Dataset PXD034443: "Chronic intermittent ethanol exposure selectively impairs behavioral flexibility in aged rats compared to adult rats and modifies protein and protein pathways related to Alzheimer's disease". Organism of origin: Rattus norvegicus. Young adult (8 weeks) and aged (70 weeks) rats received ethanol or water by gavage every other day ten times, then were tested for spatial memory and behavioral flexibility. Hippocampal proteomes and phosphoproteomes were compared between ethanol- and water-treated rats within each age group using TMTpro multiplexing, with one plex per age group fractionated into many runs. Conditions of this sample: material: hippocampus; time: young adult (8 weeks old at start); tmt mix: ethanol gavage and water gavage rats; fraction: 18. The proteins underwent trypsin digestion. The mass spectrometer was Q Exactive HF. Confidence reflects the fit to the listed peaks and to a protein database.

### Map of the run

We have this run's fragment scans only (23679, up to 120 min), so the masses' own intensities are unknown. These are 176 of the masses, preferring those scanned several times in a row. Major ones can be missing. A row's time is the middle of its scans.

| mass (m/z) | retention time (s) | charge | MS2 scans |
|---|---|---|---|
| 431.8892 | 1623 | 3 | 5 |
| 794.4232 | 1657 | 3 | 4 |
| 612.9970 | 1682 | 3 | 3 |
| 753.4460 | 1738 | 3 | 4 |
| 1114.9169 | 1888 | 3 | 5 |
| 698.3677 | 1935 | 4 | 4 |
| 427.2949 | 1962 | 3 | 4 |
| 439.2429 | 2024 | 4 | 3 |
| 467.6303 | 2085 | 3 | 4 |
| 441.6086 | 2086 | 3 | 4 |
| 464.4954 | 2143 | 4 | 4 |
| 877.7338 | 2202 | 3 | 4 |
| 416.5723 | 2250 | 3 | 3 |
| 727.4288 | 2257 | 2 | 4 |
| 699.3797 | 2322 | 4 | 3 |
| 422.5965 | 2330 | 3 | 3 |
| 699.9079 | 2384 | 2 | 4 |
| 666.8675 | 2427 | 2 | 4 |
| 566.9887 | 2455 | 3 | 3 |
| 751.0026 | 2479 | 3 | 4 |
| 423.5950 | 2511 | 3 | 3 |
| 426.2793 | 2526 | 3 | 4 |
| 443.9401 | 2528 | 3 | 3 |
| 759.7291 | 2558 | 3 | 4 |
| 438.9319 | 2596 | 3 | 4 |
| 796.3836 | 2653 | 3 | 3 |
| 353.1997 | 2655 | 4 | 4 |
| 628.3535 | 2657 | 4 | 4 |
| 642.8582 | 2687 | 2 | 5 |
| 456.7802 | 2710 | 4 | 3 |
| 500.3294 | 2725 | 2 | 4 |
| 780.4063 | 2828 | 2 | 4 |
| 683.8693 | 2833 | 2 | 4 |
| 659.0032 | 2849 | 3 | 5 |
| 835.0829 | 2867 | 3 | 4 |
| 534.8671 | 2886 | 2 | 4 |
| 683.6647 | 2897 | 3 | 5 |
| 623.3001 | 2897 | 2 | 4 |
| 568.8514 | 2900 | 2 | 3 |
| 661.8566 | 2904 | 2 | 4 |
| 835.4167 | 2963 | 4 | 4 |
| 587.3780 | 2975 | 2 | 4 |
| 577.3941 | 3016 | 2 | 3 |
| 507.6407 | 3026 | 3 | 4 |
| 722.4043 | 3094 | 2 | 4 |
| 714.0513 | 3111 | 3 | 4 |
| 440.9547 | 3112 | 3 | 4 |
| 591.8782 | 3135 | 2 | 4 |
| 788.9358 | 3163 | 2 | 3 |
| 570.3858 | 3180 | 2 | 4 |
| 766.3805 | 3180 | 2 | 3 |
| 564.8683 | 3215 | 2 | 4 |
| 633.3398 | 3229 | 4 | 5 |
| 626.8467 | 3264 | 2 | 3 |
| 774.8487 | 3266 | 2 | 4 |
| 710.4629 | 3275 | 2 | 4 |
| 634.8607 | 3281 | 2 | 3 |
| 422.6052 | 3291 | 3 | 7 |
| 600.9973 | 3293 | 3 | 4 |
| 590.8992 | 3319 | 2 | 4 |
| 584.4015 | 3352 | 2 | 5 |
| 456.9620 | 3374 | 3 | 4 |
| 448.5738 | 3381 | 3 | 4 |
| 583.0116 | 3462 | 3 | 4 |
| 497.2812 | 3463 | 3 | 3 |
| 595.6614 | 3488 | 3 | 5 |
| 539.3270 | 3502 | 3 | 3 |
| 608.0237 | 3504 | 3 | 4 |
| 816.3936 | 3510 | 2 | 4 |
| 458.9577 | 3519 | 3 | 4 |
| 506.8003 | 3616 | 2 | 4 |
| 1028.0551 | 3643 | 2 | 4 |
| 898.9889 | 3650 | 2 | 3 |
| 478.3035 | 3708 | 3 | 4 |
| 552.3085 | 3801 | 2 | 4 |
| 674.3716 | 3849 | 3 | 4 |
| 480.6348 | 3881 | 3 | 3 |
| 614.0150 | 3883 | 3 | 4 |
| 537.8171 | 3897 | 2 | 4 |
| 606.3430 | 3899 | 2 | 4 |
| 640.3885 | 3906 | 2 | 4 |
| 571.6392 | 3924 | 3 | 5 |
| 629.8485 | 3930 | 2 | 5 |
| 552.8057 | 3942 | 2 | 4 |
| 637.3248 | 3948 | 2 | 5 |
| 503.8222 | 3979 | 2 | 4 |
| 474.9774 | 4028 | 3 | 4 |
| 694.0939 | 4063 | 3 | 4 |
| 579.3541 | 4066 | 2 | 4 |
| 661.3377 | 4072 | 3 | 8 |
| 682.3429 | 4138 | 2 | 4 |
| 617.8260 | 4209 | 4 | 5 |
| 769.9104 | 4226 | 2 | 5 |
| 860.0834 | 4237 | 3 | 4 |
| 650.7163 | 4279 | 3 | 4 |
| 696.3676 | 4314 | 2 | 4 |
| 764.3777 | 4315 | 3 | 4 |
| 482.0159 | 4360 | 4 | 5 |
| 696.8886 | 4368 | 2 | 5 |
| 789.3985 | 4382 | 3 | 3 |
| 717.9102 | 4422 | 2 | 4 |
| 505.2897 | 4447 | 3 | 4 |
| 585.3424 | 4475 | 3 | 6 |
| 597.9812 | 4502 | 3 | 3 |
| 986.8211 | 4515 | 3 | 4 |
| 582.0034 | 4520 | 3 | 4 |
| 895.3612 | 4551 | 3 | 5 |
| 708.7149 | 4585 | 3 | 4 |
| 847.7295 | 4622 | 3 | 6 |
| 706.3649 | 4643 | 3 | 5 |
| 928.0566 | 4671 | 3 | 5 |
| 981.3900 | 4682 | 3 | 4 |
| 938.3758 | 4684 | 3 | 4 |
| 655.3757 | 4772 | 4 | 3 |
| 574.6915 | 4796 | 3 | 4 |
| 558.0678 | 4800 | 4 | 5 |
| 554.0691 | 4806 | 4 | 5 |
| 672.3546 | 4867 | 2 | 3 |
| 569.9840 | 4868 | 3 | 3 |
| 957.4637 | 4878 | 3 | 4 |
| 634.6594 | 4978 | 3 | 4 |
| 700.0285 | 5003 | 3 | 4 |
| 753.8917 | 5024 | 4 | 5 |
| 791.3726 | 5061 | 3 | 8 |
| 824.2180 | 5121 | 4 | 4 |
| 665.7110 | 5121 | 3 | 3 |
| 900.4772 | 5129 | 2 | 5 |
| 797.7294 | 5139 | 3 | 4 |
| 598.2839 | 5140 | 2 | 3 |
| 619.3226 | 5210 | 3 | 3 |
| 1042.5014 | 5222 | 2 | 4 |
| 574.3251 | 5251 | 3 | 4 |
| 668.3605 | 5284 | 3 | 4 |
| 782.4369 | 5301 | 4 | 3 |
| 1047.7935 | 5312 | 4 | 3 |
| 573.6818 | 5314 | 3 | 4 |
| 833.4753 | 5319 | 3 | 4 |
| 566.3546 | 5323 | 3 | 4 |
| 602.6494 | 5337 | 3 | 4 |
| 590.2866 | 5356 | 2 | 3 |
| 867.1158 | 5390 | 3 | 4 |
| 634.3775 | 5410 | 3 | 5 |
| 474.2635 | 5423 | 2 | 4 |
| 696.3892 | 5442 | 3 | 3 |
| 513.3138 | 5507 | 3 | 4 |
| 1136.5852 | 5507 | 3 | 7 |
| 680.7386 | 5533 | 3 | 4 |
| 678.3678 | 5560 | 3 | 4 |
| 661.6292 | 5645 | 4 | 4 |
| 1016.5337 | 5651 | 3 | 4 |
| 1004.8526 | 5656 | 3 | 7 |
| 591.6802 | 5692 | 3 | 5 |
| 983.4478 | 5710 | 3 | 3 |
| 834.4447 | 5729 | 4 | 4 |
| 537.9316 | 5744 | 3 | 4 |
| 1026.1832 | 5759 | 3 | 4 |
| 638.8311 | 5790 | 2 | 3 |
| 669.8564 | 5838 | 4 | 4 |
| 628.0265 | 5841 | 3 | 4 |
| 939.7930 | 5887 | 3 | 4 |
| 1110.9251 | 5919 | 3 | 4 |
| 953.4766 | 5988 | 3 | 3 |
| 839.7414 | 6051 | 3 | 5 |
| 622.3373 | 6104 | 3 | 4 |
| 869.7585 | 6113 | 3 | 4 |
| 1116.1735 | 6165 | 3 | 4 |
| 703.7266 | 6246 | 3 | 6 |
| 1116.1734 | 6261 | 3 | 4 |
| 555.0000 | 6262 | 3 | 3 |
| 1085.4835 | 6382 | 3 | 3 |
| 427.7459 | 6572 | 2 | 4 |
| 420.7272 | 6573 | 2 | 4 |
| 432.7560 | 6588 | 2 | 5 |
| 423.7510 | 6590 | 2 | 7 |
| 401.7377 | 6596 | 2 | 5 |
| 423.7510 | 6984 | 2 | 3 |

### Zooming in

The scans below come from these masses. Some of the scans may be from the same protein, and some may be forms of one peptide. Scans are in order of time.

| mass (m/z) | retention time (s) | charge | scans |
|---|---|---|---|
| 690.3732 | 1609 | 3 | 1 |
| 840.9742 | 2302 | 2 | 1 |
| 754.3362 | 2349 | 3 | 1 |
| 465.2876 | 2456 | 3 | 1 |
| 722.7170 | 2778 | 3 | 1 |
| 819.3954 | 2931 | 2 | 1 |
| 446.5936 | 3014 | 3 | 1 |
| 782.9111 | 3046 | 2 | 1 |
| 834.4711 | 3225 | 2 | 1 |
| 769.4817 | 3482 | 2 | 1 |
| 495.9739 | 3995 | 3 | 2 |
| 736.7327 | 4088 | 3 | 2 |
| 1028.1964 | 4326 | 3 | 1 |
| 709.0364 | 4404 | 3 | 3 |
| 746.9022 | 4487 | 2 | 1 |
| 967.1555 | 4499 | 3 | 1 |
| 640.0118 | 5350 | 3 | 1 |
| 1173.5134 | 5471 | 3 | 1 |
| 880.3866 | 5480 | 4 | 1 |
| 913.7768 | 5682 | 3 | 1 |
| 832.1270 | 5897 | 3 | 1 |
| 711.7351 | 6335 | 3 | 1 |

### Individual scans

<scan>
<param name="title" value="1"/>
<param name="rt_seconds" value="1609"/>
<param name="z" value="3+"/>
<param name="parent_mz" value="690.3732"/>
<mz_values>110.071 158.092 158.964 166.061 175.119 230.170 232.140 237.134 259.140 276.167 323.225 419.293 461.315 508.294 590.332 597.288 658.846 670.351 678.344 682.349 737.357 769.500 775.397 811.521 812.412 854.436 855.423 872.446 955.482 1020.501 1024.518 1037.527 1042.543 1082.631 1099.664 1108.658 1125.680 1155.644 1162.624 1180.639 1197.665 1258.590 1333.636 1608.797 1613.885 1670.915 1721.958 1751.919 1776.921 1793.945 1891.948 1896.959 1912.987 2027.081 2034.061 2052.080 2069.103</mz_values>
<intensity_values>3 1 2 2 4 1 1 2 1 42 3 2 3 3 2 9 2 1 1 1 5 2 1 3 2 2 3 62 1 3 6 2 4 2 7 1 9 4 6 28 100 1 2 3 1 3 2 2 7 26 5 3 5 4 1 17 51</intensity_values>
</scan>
Putative peptide: [TMTpro]-RPPRPSSDPPSSLDTR, confident, 99%
Ion assignments: y1-NH3+ at 158.092, y1+ at 175.119, y2-NH3+ at 259.140, y2+ at 276.167, b1+ at 461.315, b8-H2O++ at 590.332, PPSSLD internal at 597.288, y6+ at 678.344, y7+ at 775.397, b4+ at 811.521, y8-H2O+ at 854.436, y8-NH3+ at 855.423, y8+ at 872.446, b7+ at 1082.631, b8-NH3+ at 1180.639, b8+ at 1197.665, y12+ at 1258.590, y15+ at 1608.797, b14-NH3+ at 1776.921, b14+ at 1793.945, parent+ at 2069.103

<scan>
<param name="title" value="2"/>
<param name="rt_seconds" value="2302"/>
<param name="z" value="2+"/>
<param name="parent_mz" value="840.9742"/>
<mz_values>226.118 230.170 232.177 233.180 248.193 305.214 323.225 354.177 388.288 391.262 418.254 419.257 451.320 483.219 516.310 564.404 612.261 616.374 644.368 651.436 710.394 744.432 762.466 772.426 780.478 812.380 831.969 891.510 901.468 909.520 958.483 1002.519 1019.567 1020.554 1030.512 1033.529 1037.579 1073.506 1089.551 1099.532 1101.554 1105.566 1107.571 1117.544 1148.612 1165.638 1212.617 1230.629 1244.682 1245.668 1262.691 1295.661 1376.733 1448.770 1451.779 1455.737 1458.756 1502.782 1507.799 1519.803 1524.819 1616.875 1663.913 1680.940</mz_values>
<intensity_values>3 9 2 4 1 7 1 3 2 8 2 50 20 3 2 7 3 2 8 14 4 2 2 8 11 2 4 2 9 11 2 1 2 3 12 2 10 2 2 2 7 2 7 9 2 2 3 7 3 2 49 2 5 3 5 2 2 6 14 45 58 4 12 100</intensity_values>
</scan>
Putative peptide: [TMTpro]-NPQQEESLK[TMTpro], confident, 99%
Ion assignments: PQ internal at 226.118, tag ion at 305.214, PQQ internal at 354.177, a1+ at 391.262, b1+ at 419.257, y1+ at 451.320, PQQE internal at 483.219, b2+ at 516.310, y2+ at 564.404, PQQEE internal at 612.261, a3+ at 616.374, b3+ at 644.368, y3+ at 651.436, a4+ at 744.432, y4-H2O+ at 762.466, b4+ at 772.426, y4+ at 780.478, parent-H2O++ at 831.969, y5-H2O+ at 891.510, b5+ at 901.468, y5+ at 909.520, a6+ at 1002.519, y6-H2O+ at 1019.567, y6-NH3+ at 1020.554, b6+ at 1030.512, y6+ at 1037.579, a7+ at 1089.551, b7-H2O+ at 1099.532, b7+ at 1117.544, y7-NH3+ at 1148.612, y7+ at 1165.638, b8-H2O+ at 1212.617, b8+ at 1230.629, y8-H2O+ at 1244.682, y8-NH3+ at 1245.668, y8+ at 1262.691, parent+ at 1680.940

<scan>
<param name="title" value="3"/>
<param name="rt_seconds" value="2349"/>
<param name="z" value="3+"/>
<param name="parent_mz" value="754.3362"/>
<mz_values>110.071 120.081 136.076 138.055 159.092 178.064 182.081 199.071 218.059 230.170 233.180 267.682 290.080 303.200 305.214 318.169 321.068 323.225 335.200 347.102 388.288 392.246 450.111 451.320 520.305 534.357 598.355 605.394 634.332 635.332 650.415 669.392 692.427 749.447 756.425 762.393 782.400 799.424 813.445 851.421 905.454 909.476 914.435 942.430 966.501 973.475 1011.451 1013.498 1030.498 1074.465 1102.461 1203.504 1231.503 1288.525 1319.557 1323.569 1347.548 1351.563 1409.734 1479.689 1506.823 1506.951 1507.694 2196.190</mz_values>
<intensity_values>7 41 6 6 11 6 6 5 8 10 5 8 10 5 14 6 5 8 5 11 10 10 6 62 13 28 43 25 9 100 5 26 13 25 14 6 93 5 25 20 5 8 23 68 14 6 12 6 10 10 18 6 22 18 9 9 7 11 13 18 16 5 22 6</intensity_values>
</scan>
Putative peptide: [TMTpro]-SQDFC[Carbamidomethyl]C[Carbamidomethyl]EGC[Carbamidomethyl]GSAM[Oxidation]K[TMTpro], confident, 99%
Ion assignments: F immonium at 120.081, GC[Carbamidomethyl] internal at 218.059, C[Carbamidomethyl]E internal at 290.080, y3-CH4SO++ at 303.200, tag ion at 305.214, C[Carbamidomethyl]C[Carbamidomethyl] internal at 321.068, y3++ at 335.200, C[Carbamidomethyl]EG internal at 347.102, b1+ at 392.246, C[Carbamidomethyl]C[Carbamidomethyl]E internal at 450.111, y1+ at 451.320, b2+ at 520.305, y2-CH4SO+ at 534.357, y2+ at 598.355, y3-CH4SO+ at 605.394, b3+ at 635.332, y3+ at 669.392, y4-CH4SO+ at 692.427, y5-CH4SO+ at 749.447, y4+ at 756.425, b4+ at 782.400, y5+ at 813.445, y6-CH4SO+ at 909.476, a5+ at 914.435, b5+ at 942.430, y7-CH4SO+ at 966.501, y6+ at 973.475, y7+ at 1030.498, a6+ at 1074.465, b6+ at 1102.461, a7+ at 1203.504, b7+ at 1231.503, b8+ at 1288.525

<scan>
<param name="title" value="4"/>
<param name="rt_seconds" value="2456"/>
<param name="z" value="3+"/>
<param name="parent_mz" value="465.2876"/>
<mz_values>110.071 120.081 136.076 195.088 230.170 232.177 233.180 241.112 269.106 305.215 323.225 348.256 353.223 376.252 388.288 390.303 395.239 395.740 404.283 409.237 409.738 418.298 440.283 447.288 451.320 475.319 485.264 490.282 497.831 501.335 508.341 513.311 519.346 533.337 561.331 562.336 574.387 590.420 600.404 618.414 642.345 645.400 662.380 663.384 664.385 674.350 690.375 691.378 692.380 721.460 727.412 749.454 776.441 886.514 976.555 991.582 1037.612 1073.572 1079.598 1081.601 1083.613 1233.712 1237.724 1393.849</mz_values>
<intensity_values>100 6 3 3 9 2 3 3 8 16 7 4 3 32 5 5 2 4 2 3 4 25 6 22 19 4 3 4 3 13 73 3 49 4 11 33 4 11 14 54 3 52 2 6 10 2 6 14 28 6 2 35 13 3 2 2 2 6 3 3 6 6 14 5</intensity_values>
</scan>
Putative peptide: [TMTpro]-LTVMHGK[TMTpro], confident, 99%
Ion assignments: H immonium at 110.071, HG internal at 195.088, MH-CO internal at 241.112, MH internal at 269.106, tag ion at 305.215, a1+ at 390.303, b1+ at 418.298, y1+ at 451.320, b2-H2O+ at 501.335, y2+ at 508.341, b2+ at 519.346, a3+ at 590.420, b3-H2O+ at 600.404, b3+ at 618.414, y3+ at 645.400, a4+ at 721.460, b4+ at 749.454, y4+ at 776.441, b5+ at 886.514, y6+ at 976.555, parent+ at 1393.849

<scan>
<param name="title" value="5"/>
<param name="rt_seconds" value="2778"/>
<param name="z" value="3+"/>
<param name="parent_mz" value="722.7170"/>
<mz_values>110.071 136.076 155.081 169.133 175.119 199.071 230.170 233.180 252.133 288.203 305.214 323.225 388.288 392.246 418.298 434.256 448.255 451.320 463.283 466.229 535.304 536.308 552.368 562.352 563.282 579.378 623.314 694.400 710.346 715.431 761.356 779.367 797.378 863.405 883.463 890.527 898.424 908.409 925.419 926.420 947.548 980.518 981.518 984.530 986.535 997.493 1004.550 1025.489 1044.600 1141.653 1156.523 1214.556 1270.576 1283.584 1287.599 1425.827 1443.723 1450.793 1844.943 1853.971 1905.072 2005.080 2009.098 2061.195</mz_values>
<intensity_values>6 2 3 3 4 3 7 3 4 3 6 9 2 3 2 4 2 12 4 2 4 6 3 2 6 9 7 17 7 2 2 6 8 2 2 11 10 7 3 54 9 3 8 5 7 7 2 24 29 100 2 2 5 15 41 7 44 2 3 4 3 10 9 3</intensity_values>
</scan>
Putative peptide: [TMTpro]-SAC[Carbamidomethyl]SSEVPPGPVDQK[TMTpro], confident, 99%
Ion assignments: PG internal at 155.081, PPG internal at 252.133, tag ion at 305.214, b1+ at 392.246, PPGPV internal at 448.255, y1+ at 451.320, b2+ at 463.283, PGPVD internal at 466.229, y2-NH3+ at 562.352, PPGPVD internal at 563.282, y2+ at 579.378, b3+ at 623.314, y3+ at 694.400, b4+ at 710.346, b5-H2O+ at 779.367, b5+ at 797.378, y5+ at 890.527, a6+ at 898.424, b6-H2O+ at 908.409, b6+ at 926.420, y6+ at 947.548, a7+ at 997.493, b7+ at 1025.489, y7+ at 1044.600, y8+ at 1141.653

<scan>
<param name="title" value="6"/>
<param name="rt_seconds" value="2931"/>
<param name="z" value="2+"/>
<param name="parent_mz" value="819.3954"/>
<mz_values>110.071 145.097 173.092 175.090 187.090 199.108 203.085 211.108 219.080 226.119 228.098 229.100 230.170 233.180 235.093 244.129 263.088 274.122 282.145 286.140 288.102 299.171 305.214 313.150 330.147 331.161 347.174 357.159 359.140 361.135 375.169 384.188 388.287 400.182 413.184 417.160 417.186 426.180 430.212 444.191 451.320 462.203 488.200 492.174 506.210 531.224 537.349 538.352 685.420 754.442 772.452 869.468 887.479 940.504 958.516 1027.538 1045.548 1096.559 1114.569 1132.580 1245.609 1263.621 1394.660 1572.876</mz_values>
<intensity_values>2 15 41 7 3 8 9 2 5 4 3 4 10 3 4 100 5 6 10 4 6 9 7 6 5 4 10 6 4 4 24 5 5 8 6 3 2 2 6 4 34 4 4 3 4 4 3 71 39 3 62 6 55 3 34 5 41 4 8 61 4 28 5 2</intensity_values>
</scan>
Putative peptide: TAAMMSSADSFSK[TMTpro], confident, 99%
Ion assignments: a2+ at 145.097, b2+ at 173.092, AM-CO internal at 175.090, AM internal at 203.085, MS internal at 219.080, b3-H2O+ at 226.119, MM-CO internal at 235.093, b3+ at 244.129, MM internal at 263.088, AAM internal at 274.122, tag ion at 305.214, a4+ at 347.174, b4-H2O+ at 357.159, SSAD internal at 361.135, b4+ at 375.169, y1+ at 451.320, b5-H2O+ at 488.200, b5+ at 506.210, y2+ at 538.352, y3+ at 685.420, y4-H2O+ at 754.442, y4+ at 772.452, y5-H2O+ at 869.468, y5+ at 887.479, y6-H2O+ at 940.504, y6+ at 958.516, y7-H2O+ at 1027.538, y7+ at 1045.548, y8-H2O+ at 1114.569, y8+ at 1132.580, y9-H2O+ at 1245.609, y9+ at 1263.621, y10+ at 1394.660

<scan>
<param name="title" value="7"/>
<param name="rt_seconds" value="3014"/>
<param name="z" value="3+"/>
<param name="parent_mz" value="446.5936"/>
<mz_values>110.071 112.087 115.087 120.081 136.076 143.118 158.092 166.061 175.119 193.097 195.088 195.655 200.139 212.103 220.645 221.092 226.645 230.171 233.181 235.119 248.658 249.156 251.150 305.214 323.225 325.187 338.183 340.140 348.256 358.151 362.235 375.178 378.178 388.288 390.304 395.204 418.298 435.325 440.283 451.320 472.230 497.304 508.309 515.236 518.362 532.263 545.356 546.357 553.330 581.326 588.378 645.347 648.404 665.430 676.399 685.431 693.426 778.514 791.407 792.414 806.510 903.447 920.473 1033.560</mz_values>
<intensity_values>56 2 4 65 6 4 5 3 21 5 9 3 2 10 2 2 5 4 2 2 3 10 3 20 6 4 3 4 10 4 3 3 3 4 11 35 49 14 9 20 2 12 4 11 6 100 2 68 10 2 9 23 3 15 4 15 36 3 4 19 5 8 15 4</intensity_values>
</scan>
Putative peptide: [TMTpro]-LQFIHGYR, confident, 99%
Ion assignments: H immonium at 110.071, R-NH3 immonium at 112.087, F immonium at 120.081, Y immonium at 136.076, y1-NH3+ at 158.092, y1+ at 175.119, GY-CO internal at 193.097, HG internal at 195.088, GY internal at 221.092, IH internal at 251.150, tag ion at 305.214, y2+ at 338.183, HGY internal at 358.151, y3-NH3+ at 378.178, a1+ at 390.304, y3+ at 395.204, b1+ at 418.298, y4-NH3+ at 515.236, a2+ at 518.362, y4+ at 532.263, b2+ at 546.357, y5+ at 645.347, a3+ at 665.430, b3-NH3+ at 676.399, b3+ at 693.426, a4+ at 778.514, y6+ at 792.414, b4+ at 806.510, y7-NH3+ at 903.447, y7+ at 920.473

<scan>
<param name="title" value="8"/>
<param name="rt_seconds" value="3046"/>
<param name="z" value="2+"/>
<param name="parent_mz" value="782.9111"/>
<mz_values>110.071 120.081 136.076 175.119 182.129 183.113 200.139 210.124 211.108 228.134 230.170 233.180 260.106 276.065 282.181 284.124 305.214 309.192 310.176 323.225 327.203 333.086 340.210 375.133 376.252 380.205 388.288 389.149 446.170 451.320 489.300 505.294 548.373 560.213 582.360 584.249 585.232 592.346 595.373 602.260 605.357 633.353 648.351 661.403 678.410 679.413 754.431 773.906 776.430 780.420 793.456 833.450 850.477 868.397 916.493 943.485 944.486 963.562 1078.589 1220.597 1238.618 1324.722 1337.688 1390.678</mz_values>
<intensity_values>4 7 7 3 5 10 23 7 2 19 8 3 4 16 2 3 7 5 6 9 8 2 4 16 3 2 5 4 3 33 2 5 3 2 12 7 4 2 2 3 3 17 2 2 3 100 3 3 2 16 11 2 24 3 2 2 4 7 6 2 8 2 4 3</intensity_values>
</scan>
Putative peptide: QVVC[Carbamidomethyl]DLGNPMK[TMTpro], confident, 99%
Ion assignments: a2+ at 200.139, b2-H2O+ at 210.124, b2-NH3+ at 211.108, b2+ at 228.134, VC[Carbamidomethyl] internal at 260.106, C[Carbamidomethyl]D internal at 276.065, tag ion at 305.214, b3-H2O+ at 309.192, b3-NH3+ at 310.176, b3+ at 327.203, VC[Carbamidomethyl]D internal at 375.133, C[Carbamidomethyl]DL internal at 389.149, C[Carbamidomethyl]DLG internal at 446.170, y1+ at 451.320, y2+ at 582.360, b5-H2O+ at 584.249, b5-NH3+ at 585.232, b5+ at 602.260, y3-H2O+ at 661.403, y3+ at 679.413, parent-H2O++ at 773.906, y4-NH3+ at 776.430, y4+ at 793.456, y5-NH3+ at 833.450, y5+ at 850.477, b8-H2O+ at 868.397, y6+ at 963.562, y7+ at 1078.589, y8+ at 1238.618, y9+ at 1337.688

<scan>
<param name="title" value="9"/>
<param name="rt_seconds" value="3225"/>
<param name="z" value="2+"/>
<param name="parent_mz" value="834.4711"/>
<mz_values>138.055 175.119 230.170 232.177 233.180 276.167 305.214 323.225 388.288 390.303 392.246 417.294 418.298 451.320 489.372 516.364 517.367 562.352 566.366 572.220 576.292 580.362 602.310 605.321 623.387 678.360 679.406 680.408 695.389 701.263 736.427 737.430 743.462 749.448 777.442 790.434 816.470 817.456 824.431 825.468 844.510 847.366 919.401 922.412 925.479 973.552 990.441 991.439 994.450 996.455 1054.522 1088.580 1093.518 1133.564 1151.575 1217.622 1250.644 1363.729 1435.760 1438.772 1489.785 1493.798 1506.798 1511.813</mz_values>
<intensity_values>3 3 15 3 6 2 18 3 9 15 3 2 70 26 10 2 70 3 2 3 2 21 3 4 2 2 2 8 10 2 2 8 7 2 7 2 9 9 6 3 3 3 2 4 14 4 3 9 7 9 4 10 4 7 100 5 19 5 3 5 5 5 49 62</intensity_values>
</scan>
Putative peptide: [TMTpro]-LVPETEDEK[TMTpro], confident, 99%
Ion assignments: tag ion at 305.214, a1+ at 390.303, b1+ at 418.298, y1+ at 451.320, a2+ at 489.372, b2+ at 517.367, y2-H2O+ at 562.352, PETED internal at 572.220, y7++ at 576.292, y2+ at 580.362, y3-NH3+ at 678.360, y3+ at 695.389, PETEDE internal at 701.263, b4+ at 743.462, y4+ at 824.431, parent-H2O++ at 825.468, b5+ at 844.510, y5+ at 925.479, b6+ at 973.552, y6+ at 1054.522, b7+ at 1088.580, y7-H2O+ at 1133.564, y7+ at 1151.575, b8+ at 1217.622, y8+ at 1250.644

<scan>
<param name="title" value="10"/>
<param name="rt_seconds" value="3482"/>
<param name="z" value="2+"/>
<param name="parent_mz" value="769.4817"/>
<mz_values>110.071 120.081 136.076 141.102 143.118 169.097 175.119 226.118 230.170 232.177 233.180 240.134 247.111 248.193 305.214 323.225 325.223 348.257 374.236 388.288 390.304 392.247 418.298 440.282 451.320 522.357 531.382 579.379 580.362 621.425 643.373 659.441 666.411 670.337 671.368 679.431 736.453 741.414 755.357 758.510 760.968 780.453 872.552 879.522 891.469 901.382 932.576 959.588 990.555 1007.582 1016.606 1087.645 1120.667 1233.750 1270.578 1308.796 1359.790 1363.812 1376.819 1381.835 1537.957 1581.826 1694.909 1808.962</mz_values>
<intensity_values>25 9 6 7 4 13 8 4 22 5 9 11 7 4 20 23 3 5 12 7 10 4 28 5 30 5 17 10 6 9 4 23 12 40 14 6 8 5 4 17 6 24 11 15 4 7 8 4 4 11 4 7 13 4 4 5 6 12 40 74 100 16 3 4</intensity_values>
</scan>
Putative peptide: [TMTpro]-LLQVNSGAK[TMTpro], confident, 99%
Ion assignments: tag ion at 305.214, a1+ at 390.304, b1+ at 418.298, y1+ at 451.320, y2+ at 522.357, b2+ at 531.382, y3+ at 579.379, b3+ at 659.441, y4+ at 666.411, b4+ at 758.510, parent-NH3++ at 760.968, y5+ at 780.453, b5+ at 872.552, y6+ at 879.522, b6+ at 959.588, y7-NH3+ at 990.555, y7+ at 1007.582, b7+ at 1016.606, b8+ at 1087.645, y8+ at 1120.667, parent+ at 1537.957

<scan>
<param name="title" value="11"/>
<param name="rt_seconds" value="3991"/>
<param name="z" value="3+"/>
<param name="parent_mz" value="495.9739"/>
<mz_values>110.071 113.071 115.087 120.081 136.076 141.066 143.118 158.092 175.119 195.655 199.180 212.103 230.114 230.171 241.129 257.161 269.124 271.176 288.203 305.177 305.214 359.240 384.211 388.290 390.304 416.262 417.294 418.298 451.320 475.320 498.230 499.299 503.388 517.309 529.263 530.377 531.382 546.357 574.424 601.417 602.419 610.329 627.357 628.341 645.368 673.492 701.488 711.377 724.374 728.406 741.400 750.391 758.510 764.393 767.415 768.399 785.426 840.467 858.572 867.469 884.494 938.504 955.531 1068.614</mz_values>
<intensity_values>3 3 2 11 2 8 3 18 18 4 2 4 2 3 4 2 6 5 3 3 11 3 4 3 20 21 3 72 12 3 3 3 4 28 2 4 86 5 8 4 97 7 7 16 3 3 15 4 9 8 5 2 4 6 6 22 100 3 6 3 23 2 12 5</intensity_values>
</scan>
Putative peptide: [TMTpro]-ILAVGT[Dehydrated]QTGALR, probable, 90%
Ion assignments: GT[Dehydrated]-CO internal at 113.071, GT[Dehydrated] internal at 141.066, y1-NH3+ at 158.092, y1+ at 175.119, T[Dehydrated]Q internal at 212.103, QT internal at 230.114, GT[Dehydrated]Q internal at 269.124, y2-NH3+ at 271.176, y2+ at 288.203, tag ion at 305.214, y3+ at 359.240, y8-H2O++ at 384.211, a1+ at 390.304, y4+ at 416.262, b1+ at 418.298, y5-H2O+ at 499.299, a2+ at 503.388, y5+ at 517.309, b2+ at 531.382, a3+ at 574.424, b3+ at 602.419, y6-H2O+ at 627.357, y6-NH3+ at 628.341, y6+ at 645.368, a4+ at 673.492, b4+ at 701.488, y7-NH3+ at 711.377, y7+ at 728.406, b5+ at 758.510, y8-H2O+ at 767.415, y8-NH3+ at 768.399, y8+ at 785.426, y9-NH3+ at 867.469, y9+ at 884.494, y10-NH3+ at 938.504, y10+ at 955.531, y11+ at 1068.614

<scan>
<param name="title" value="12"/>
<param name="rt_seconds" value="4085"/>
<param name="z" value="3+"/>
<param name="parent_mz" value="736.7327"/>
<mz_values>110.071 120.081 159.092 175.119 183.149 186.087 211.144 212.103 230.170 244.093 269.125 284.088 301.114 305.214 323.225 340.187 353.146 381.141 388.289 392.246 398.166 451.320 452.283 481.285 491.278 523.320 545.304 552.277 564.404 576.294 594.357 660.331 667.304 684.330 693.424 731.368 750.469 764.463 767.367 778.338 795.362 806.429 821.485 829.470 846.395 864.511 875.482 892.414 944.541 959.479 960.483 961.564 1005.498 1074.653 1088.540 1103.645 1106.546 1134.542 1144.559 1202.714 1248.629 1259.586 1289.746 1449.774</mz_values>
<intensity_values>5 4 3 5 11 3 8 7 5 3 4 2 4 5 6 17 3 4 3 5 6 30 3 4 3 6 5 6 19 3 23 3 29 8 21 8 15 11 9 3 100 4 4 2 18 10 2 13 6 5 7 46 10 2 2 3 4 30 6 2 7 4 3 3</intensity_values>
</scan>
Putative peptide: [TMTpro]-SC[Carbamidomethyl]DQPLEIPNGEIK[TMTpro], confident, 99%
Ion assignments: PL-CO internal at 183.149, PL internal at 211.144, PN internal at 212.103, DQ internal at 244.093, PNG internal at 269.125, NGE internal at 301.114, tag ion at 305.214, PLE internal at 340.187, b1+ at 392.246, PNGE internal at 398.166, y1+ at 451.320, y6++ at 481.285, b2+ at 552.277, y2+ at 564.404, b3+ at 667.304, y4+ at 750.469, a4+ at 767.367, b4-NH3+ at 778.338, b4+ at 795.362, y5+ at 864.511, b5+ at 892.414, y6-NH3+ at 944.541, y6+ at 961.564, b6+ at 1005.498, y7+ at 1074.653, a7+ at 1106.546, b7+ at 1134.542

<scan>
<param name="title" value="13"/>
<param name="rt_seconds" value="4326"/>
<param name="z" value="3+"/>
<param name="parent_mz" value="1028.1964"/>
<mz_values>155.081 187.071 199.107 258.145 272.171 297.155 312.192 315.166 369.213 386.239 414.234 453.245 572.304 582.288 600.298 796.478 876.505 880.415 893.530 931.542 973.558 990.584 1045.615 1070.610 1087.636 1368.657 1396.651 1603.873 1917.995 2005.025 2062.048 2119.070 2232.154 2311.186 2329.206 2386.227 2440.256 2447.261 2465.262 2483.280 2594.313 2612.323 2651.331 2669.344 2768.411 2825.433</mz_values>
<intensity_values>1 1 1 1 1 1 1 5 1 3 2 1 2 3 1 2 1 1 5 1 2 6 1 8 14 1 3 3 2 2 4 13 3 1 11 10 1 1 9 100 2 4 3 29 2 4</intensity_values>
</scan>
Putative peptide: SGLGVGEPGPLGGSGAGESQMGLPPPPASLRPR, confident, 99%
Ion assignments: PG internal at 155.081, GE internal at 187.071, b3+ at 258.145, y2+ at 272.171, b4-H2O+ at 297.155, b4+ at 315.166, PASL internal at 369.213, a5+ at 386.239, b5+ at 414.234, b6-H2O+ at 453.245, a7+ at 572.304, b7-H2O+ at 582.288, b7+ at 600.298, y7+ at 796.478, y8-NH3+ at 876.505, y8+ at 893.530, y9-NH3+ at 973.558, y9+ at 990.584, y10-NH3+ at 1070.610, y10+ at 1087.636, y15+ at 1603.873, y19+ at 1917.995, y20+ at 2005.025, y21+ at 2062.048, y22+ at 2119.070, y23+ at 2232.154, y24-H2O+ at 2311.186, y24+ at 2329.206, y25+ at 2386.227, y26-H2O+ at 2465.262, y26+ at 2483.280, y27-H2O+ at 2594.313, y27+ at 2612.323, y28-H2O+ at 2651.331, y28+ at 2669.344, y29+ at 2768.411, y30+ at 2825.433

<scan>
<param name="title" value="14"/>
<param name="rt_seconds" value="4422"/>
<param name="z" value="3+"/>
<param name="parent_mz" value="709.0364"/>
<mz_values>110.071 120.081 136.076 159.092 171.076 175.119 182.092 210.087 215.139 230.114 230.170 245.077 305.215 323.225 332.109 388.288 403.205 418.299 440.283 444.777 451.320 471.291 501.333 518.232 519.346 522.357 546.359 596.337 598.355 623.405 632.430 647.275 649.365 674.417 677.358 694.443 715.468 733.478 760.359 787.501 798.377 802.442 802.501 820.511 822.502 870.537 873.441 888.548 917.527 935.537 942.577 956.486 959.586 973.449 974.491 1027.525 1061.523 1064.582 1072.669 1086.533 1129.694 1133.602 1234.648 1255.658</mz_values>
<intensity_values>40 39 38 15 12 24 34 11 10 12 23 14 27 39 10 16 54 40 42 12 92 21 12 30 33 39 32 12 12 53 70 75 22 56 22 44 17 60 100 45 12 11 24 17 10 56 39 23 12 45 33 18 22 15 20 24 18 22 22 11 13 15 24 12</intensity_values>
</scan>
Putative peptide: [TMTpro]-LTLTSDESTLIEDGNGR, confident, 99%
Ion assignments: y1+ at 175.119, TL internal at 215.139, DE internal at 245.077, tag ion at 305.215, SDE internal at 332.109, y4+ at 403.205, b1+ at 418.299, b2-H2O+ at 501.333, y5+ at 518.232, b2+ at 519.346, b3+ at 632.430, y6+ at 647.275, b4-H2O+ at 715.468, b4+ at 733.478, y7+ at 760.359, b5-H2O+ at 802.501, b5+ at 820.511, y8+ at 873.441, b6-H2O+ at 917.527, b6+ at 935.537, y9-H2O+ at 956.486, y9+ at 974.491, y10+ at 1061.523, b7+ at 1064.582, b8-H2O+ at 1133.602, b9-H2O+ at 1234.648
Apparently also in the isolation window: [TMTpro]-IQQLTALGATQATAK[TMTpro] (3+), giving y1+ at 451.320, y2+ at 522.357, b2+ at 546.359, y3+ at 623.405, b3+ at 674.417, y4+ at 694.443, b4+ at 787.501, y5+ at 822.502, b5+ at 888.548, b6+ at 959.586, b7+ at 1072.669, b8+ at 1129.694

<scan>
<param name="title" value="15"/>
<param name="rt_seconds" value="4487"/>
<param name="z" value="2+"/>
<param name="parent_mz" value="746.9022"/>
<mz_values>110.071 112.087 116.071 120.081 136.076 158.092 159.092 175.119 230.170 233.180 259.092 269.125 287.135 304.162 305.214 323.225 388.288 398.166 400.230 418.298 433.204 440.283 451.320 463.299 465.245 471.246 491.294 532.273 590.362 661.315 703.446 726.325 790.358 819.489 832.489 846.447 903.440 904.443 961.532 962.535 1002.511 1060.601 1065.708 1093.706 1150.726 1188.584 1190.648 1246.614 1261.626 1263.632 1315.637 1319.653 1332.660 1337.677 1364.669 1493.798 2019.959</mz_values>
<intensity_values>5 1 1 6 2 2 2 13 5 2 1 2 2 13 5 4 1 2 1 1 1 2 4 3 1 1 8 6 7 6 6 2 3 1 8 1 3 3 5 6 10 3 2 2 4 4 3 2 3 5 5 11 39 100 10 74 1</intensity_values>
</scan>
Putative peptide: [TMTpro]-WVLEEVEER, confident, 99%
Ion assignments: R-NH3 immonium at 112.087, y1-NH3+ at 158.092, W immonium at 159.092, y1+ at 175.119, y2-NH3+ at 287.135, y2+ at 304.162, tag ion at 305.214, y3+ at 433.204, a1+ at 463.299, VLEE internal at 471.246, b1+ at 491.294, y4+ at 532.273, b2+ at 590.362, y5+ at 661.315, b3+ at 703.446, y6+ at 790.358, b4+ at 832.489, y7+ at 903.440, y7+ isotope at 904.443, b5+ at 961.532, y8+ at 1002.511, b6+ at 1060.601

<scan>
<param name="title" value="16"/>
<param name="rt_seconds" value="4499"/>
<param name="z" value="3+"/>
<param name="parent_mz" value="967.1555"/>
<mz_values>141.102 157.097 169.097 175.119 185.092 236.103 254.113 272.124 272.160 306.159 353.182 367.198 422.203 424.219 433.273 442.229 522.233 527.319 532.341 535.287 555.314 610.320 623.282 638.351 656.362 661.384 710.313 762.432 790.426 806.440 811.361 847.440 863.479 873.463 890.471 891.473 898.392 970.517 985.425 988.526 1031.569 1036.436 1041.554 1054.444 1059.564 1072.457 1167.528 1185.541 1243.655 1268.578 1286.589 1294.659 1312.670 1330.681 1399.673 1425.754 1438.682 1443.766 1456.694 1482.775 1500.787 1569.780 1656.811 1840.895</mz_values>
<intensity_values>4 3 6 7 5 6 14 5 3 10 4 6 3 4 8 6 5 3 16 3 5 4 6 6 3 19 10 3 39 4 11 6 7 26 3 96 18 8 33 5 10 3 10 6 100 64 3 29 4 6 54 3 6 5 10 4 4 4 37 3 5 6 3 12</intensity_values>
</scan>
Putative peptide: [TMTpro]-GAVEETPAPSSLGITLSSSTSTSEMR, confident, 99%
Ion assignments: PA-CO internal at 141.102, PS-CO internal at 157.097, PA internal at 169.097, y1+ at 175.119, PS internal at 185.092, PSS-H2O internal at 254.113, PSS internal at 272.124, GIT internal at 272.160, y2+ at 306.159, PAPS internal at 353.182, TPAP internal at 367.198, b2+ at 433.273, PSSLG internal at 442.229, y4+ at 522.233, b3+ at 532.341, PSSLGI internal at 555.314, y5+ at 623.282, b4+ at 661.384, y6+ at 710.313, a5+ at 762.432, b5+ at 790.426, y7+ at 811.361, a6+ at 863.479, b6-H2O+ at 873.463, b6+ at 891.473, y8+ at 898.392, b7-H2O+ at 970.517, y9+ at 985.425, b7+ at 988.526, a8+ at 1031.569, b8-H2O+ at 1041.554, y10-H2O+ at 1054.444, b8+ at 1059.564, y10+ at 1072.457, y11-H2O+ at 1167.528, y11+ at 1185.541, b10+ at 1243.655, y12-H2O+ at 1268.578, y12+ at 1286.589, b11-H2O+ at 1312.670, b11+ at 1330.681, y13+ at 1399.673, b12-H2O+ at 1425.754, y14-H2O+ at 1438.682, b12+ at 1443.766, y14+ at 1456.694, b13-H2O+ at 1482.775, b13+ at 1500.787, y15+ at 1569.780, y16+ at 1656.811, y18+ at 1840.895

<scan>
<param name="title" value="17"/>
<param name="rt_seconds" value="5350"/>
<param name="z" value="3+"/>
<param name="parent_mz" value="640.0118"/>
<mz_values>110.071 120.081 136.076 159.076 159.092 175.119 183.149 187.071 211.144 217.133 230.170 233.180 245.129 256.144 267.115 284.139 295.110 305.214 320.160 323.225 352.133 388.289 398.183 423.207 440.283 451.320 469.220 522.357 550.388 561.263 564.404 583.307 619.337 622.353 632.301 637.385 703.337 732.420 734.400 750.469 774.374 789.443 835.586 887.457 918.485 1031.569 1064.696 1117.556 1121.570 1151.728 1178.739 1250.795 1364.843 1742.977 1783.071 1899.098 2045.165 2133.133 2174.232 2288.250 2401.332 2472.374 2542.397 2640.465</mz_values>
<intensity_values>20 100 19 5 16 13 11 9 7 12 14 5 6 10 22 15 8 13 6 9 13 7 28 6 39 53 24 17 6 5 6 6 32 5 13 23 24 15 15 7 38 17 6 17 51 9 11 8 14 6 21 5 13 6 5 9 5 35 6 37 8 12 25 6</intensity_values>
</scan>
Putative peptide: [TMTpro]-AQDLGELLAAAEQER, confident, 99%
Ion assignments: y1+ at 175.119, tag ion at 305.214, y4+ at 561.263, b3+ at 619.337, y5+ at 632.301, y6+ at 703.337, b4+ at 732.420, y7+ at 774.374, b5+ at 789.443, y8+ at 887.457, b6+ at 918.485, b7+ at 1031.569

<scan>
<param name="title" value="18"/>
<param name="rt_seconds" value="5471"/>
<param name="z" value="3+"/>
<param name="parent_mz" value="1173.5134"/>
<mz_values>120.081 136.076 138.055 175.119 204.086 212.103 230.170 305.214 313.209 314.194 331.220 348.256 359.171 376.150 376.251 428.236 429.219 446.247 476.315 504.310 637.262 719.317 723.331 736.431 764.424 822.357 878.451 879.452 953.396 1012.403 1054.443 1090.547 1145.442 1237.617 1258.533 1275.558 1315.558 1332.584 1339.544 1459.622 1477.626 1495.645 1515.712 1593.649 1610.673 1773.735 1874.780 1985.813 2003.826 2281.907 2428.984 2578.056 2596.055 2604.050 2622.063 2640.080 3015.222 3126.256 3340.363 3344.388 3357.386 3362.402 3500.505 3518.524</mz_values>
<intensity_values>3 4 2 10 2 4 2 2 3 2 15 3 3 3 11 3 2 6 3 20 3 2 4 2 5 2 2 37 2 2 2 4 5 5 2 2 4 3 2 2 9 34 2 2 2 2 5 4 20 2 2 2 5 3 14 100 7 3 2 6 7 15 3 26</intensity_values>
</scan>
Putative peptide: [TMTpro]-AQPYDPNFYDETYDYGGFTMMFDDRR, confident, 99%
Ion assignments: F immonium at 120.081, Y immonium at 136.076, y1+ at 175.119, PN internal at 212.103, tag ion at 305.214, y2-H2O+ at 313.209, y2-NH3+ at 314.194, y2+ at 331.220, a1+ at 348.256, PNF internal at 359.171, PYD internal at 376.150, b1+ at 376.251, y3-H2O+ at 428.236, y3-NH3+ at 429.219, y3+ at 446.247, a2+ at 476.315, b2+ at 504.310, PNFYD internal at 637.262, a4+ at 736.431, b4+ at 764.424, y6-NH3+ at 822.357, b5+ at 879.452, y7-NH3+ at 953.396, y8-NH3+ at 1054.443, b7+ at 1090.547, b8+ at 1237.617, y10-NH3+ at 1258.533, y10+ at 1275.558, y11-NH3+ at 1315.558, y11+ at 1332.584, y12-H2O+ at 1477.626, y12+ at 1495.645, b10+ at 1515.712, y13-NH3+ at 1593.649, y13+ at 1610.673, y14+ at 1773.735, y15+ at 1874.780, y16-H2O+ at 1985.813, y16+ at 2003.826, y18+ at 2281.907, y19+ at 2428.984, y21-H2O+ at 2622.063, y21+ at 2640.080, y24+ at 3015.222, y25-NH3+ at 3126.256, b25+ at 3344.388, parent+ at 3518.524

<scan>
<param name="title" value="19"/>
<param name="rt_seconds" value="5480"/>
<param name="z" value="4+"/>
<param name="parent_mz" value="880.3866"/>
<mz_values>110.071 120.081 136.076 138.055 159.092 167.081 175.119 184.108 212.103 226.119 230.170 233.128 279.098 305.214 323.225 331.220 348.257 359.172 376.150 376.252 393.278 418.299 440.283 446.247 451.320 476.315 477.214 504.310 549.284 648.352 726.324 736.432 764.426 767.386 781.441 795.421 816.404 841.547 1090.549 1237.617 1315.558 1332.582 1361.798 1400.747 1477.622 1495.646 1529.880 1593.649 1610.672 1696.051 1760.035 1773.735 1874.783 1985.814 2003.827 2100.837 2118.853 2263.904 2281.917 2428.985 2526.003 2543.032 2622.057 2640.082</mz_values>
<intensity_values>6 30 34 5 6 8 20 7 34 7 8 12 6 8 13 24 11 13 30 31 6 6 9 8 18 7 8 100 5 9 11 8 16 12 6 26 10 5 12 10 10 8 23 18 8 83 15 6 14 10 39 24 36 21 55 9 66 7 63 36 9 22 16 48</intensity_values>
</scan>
The same neutral mass as scan 18, in a different charge state and at about the same time. Recurring here: that scan's y12+, y13+, y14+, y15+, y16+, y18+, y19+ and y21+.
Putative peptide: [TMTpro]-AQPYDPNFYDETYDYGGFTMMFDDRR, confident, 99%
Ion assignments: F immonium at 120.081, Y immonium at 136.076, y1+ at 175.119, PN-CO internal at 184.108, PN internal at 212.103, QP internal at 226.119, YD internal at 279.098, tag ion at 305.214, y2+ at 331.220, a1+ at 348.257, PNF internal at 359.172, PYD internal at 376.150, b1+ at 376.252, y3+ at 446.247, a2+ at 476.315, b2+ at 504.310, a4+ at 736.432, b4+ at 764.426, b7+ at 1090.549, b8+ at 1237.617, y11-NH3+ at 1315.558, y11+ at 1332.582, y12+ at 1495.646, y13-NH3+ at 1593.649, y13+ at 1610.672, y14+ at 1773.735, y15+ at 1874.783, y16-H2O+ at 1985.814, y16+ at 2003.827, y17-H2O+ at 2100.837, y17+ at 2118.853, y18-H2O+ at 2263.904, y18+ at 2281.917, y19+ at 2428.985, y20-NH3+ at 2526.003, y20+ at 2543.032, y21-H2O+ at 2622.057, y21+ at 2640.082

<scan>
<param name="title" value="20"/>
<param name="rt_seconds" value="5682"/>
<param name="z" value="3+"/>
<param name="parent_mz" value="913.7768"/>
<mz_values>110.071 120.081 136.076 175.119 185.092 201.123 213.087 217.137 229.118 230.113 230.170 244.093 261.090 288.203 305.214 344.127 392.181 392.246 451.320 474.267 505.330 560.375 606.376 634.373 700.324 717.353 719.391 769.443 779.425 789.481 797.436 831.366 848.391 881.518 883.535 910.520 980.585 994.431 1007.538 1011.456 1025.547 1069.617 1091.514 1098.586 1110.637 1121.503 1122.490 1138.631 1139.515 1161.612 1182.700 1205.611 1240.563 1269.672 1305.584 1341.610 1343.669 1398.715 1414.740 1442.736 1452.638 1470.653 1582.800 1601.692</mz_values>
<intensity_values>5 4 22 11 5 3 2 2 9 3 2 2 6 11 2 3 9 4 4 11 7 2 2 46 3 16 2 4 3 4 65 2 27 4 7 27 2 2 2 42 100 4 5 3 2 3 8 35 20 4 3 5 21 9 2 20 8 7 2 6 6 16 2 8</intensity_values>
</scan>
Putative peptide: [TMTpro]-SLEYIDLMETTQYMNEGELR, confident, 99%
Ion assignments: Y immonium at 136.076, y1+ at 175.119, ID-CO internal at 201.123, ID internal at 229.118, TQ internal at 230.113, NE internal at 244.093, ME internal at 261.090, y2+ at 288.203, tag ion at 305.214, YID internal at 392.181, b1+ at 392.246, y4+ at 474.267, b2+ at 505.330, a3+ at 606.376, b3+ at 634.373, y6-NH3+ at 700.324, y6+ at 717.353, a4+ at 769.443, b4-H2O+ at 779.425, b4+ at 797.436, y7-NH3+ at 831.366, y7+ at 848.391, b5+ at 910.520, y8-NH3+ at 994.431, b6-H2O+ at 1007.538, y8+ at 1011.456, b6+ at 1025.547, a7+ at 1110.637, y9-H2O+ at 1121.503, y9-NH3+ at 1122.490, b7+ at 1138.631, y9+ at 1139.515, y10+ at 1240.563, b8+ at 1269.672, y11+ at 1341.610, b9+ at 1398.715, y12-H2O+ at 1452.638, y12+ at 1470.653, b11-H2O+ at 1582.800, y13+ at 1601.692

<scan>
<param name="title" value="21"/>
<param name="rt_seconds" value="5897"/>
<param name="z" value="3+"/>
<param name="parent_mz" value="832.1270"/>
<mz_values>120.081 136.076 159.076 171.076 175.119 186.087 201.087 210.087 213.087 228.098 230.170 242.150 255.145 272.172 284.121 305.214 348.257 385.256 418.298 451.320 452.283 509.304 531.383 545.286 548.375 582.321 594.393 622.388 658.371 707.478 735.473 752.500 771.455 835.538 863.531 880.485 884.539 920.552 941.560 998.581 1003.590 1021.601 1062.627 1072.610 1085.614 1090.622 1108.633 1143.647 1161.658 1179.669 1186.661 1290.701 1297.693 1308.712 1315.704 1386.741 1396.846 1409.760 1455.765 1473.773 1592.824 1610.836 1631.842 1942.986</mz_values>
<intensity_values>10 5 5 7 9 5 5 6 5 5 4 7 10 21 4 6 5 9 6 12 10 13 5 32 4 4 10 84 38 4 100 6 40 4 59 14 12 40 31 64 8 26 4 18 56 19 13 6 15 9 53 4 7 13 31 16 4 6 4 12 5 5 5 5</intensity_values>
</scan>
Putative peptide: [TMTpro]-FGLLQGTSAETSGGLLIC[Carbamidomethyl]LPR, confident, 99%
Ion assignments: F immonium at 120.081, GT internal at 159.076, y1+ at 175.119, QG internal at 186.087, AE internal at 201.087, LQ internal at 242.150, y2-NH3+ at 255.145, y2+ at 272.172, tag ion at 305.214, y3+ at 385.256, b1+ at 452.283, b2+ at 509.304, y4+ at 545.286, a3+ at 594.393, b3+ at 622.388, y5+ at 658.371, a4+ at 707.478, b4+ at 735.473, y6+ at 771.455, a5+ at 835.538, b5+ at 863.531, y7+ at 884.539, b6+ at 920.552, y8+ at 941.560, y9+ at 998.581, b7-H2O+ at 1003.590, b7+ at 1021.601, y10+ at 1085.614, b8-H2O+ at 1090.622, b8+ at 1108.633, b9-H2O+ at 1161.658, b9+ at 1179.669, y11+ at 1186.661, b10-H2O+ at 1290.701, y12-H2O+ at 1297.693, b10+ at 1308.712, y12+ at 1315.704, y13+ at 1386.741, b11+ at 1409.760, y14-H2O+ at 1455.765, y14+ at 1473.773, b14-H2O+ at 1592.824, b14+ at 1610.836, y16+ at 1631.842

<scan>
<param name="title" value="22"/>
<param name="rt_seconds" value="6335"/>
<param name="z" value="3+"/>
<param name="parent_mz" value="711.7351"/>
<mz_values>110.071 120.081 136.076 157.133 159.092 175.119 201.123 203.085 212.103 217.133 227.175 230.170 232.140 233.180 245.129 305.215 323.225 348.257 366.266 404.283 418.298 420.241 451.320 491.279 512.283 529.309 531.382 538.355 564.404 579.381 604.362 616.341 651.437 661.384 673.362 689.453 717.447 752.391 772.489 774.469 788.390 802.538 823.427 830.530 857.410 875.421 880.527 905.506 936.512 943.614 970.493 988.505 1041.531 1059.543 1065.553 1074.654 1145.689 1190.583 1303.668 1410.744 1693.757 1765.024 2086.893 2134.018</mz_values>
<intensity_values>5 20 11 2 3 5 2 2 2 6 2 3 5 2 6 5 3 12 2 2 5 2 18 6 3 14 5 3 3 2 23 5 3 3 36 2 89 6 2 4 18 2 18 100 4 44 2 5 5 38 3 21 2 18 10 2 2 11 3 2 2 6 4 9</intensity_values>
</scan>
Putative peptide: [TMTpro]-DALLLLMALSDGSPTVGR, confident, 99%
Ion assignments: y1+ at 175.119, LS internal at 201.123, MA internal at 203.085, LL internal at 227.175, y2+ at 232.140, tag ion at 305.215, b1+ at 420.241, b2+ at 491.279, y5-NH3+ at 512.283, y5+ at 529.309, b3+ at 604.362, y6+ at 616.341, y7+ at 673.362, a4+ at 689.453, b4+ at 717.447, y8+ at 788.390, a5+ at 802.538, b5+ at 830.530, y9-H2O+ at 857.410, y9+ at 875.421, b6+ at 943.614, y10-H2O+ at 970.493, y10+ at 988.505, y11-H2O+ at 1041.531, y11+ at 1059.543, b7+ at 1074.654, b8+ at 1145.689, y12+ at 1190.583, y13+ at 1303.668

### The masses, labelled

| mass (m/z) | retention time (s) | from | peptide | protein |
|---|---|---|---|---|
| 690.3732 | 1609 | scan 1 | [TMTpro]-RPPRPSSDPPSSLDTR | Mast1 |
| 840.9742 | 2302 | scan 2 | [TMTpro]-NPQQEESLK[TMTpro] | Bag2 |
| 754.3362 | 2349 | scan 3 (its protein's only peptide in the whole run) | [TMTpro]-SQDFC[Carbamidomethyl]C[Carbamidomethyl]EGC[Carbamidomethyl]GSAM[Oxidation]K[TMTpro] | Ube2j1 (rests on one peptide) |
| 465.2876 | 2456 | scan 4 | [TMTpro]-LTVMHGK[TMTpro] | Stxbp5 |
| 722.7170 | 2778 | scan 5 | [TMTpro]-SAC[Carbamidomethyl]SSEVPPGPVDQK[TMTpro] | Bag2 |
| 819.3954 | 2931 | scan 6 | TAAMMSSADSFSK[TMTpro] | Stxbp5 |
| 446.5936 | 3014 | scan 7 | [TMTpro]-LQFIHGYR | Eml6 |
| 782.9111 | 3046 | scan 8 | QVVC[Carbamidomethyl]DLGNPMK[TMTpro] | Itgav |
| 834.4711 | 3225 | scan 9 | [TMTpro]-LVPETEDEK[TMTpro] | Acot7 |
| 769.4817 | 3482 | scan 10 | [TMTpro]-LLQVNSGAK[TMTpro] | Eml6 |
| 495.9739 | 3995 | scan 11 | [TMTpro]-ILAVGT[Dehydrated]QTGALR | Stxbp5 |
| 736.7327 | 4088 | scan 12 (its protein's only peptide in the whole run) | [TMTpro]-SC[Carbamidomethyl]DQPLEIPNGEIK[TMTpro] | Cfh (rests on one peptide) |
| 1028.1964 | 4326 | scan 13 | SGLGVGEPGPLGGSGAGESQMGLPPPPASLRPR | Gipc1 |
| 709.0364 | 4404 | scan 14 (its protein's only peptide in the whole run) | [TMTpro]-LTLTSDESTLIEDGNGR | Serinc1 (rests on one peptide) |
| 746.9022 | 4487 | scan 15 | [TMTpro]-WVLEEVEER | Mast1 |
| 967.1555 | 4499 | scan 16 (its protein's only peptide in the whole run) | [TMTpro]-GAVEETPAPSSLGITLSSSTSTSEMR | Mpdz (rests on one peptide) |
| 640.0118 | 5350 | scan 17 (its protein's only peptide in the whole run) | [TMTpro]-AQDLGELLAAAEQER | Lrrc45 (rests on one peptide) |
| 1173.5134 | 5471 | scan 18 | [TMTpro]-AQPYDPNFYDETYDYGGFTMMFDDRR | Hnrnpk |
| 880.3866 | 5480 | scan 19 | [TMTpro]-AQPYDPNFYDETYDYGGFTMMFDDRR | Hnrnpk |
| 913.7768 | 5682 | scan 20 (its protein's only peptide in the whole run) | [TMTpro]-SLEYIDLMETTQYMNEGELR | Hdac6 (rests on one peptide) |
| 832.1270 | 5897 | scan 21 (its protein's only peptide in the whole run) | [TMTpro]-FGLLQGTSAETSGGLLIC[Carbamidomethyl]LPR | Selenide, water dikinase 2 (A0A8I6AUE8) (rests on one peptide) |
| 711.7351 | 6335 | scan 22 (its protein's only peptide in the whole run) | [TMTpro]-DALLLLMALSDGSPTVGR | Fhip1b (rests on one peptide) |

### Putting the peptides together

- Scans 1 and 15: 2 peptides of Microtubule-associated serine/threonine-protein kinase 1 (Mast1, Q810W7). These scans cover residues 823-838 and 1481-1489 of its 1570 residues.
- Scans 2 and 5: 2 peptides of BAG cochaperone 2 (Bag2, A0ABK0LSR0). These scans cover residues 106-114 and 143-157 of its 213 residues.
- Scans 4, 6 and 11: 3 peptides of Syntaxin-binding protein 5 (Stxbp5, Q9WU70). These scans cover residues 72-83, 328-334 and 1123-1135 of its 1152 residues.
- Scans 7 and 10: 2 peptides of EMAP like 6 (Eml6, A0ABK0LRF1). These scans cover residues 679-686 and 1139-1147 of its 1966 residues.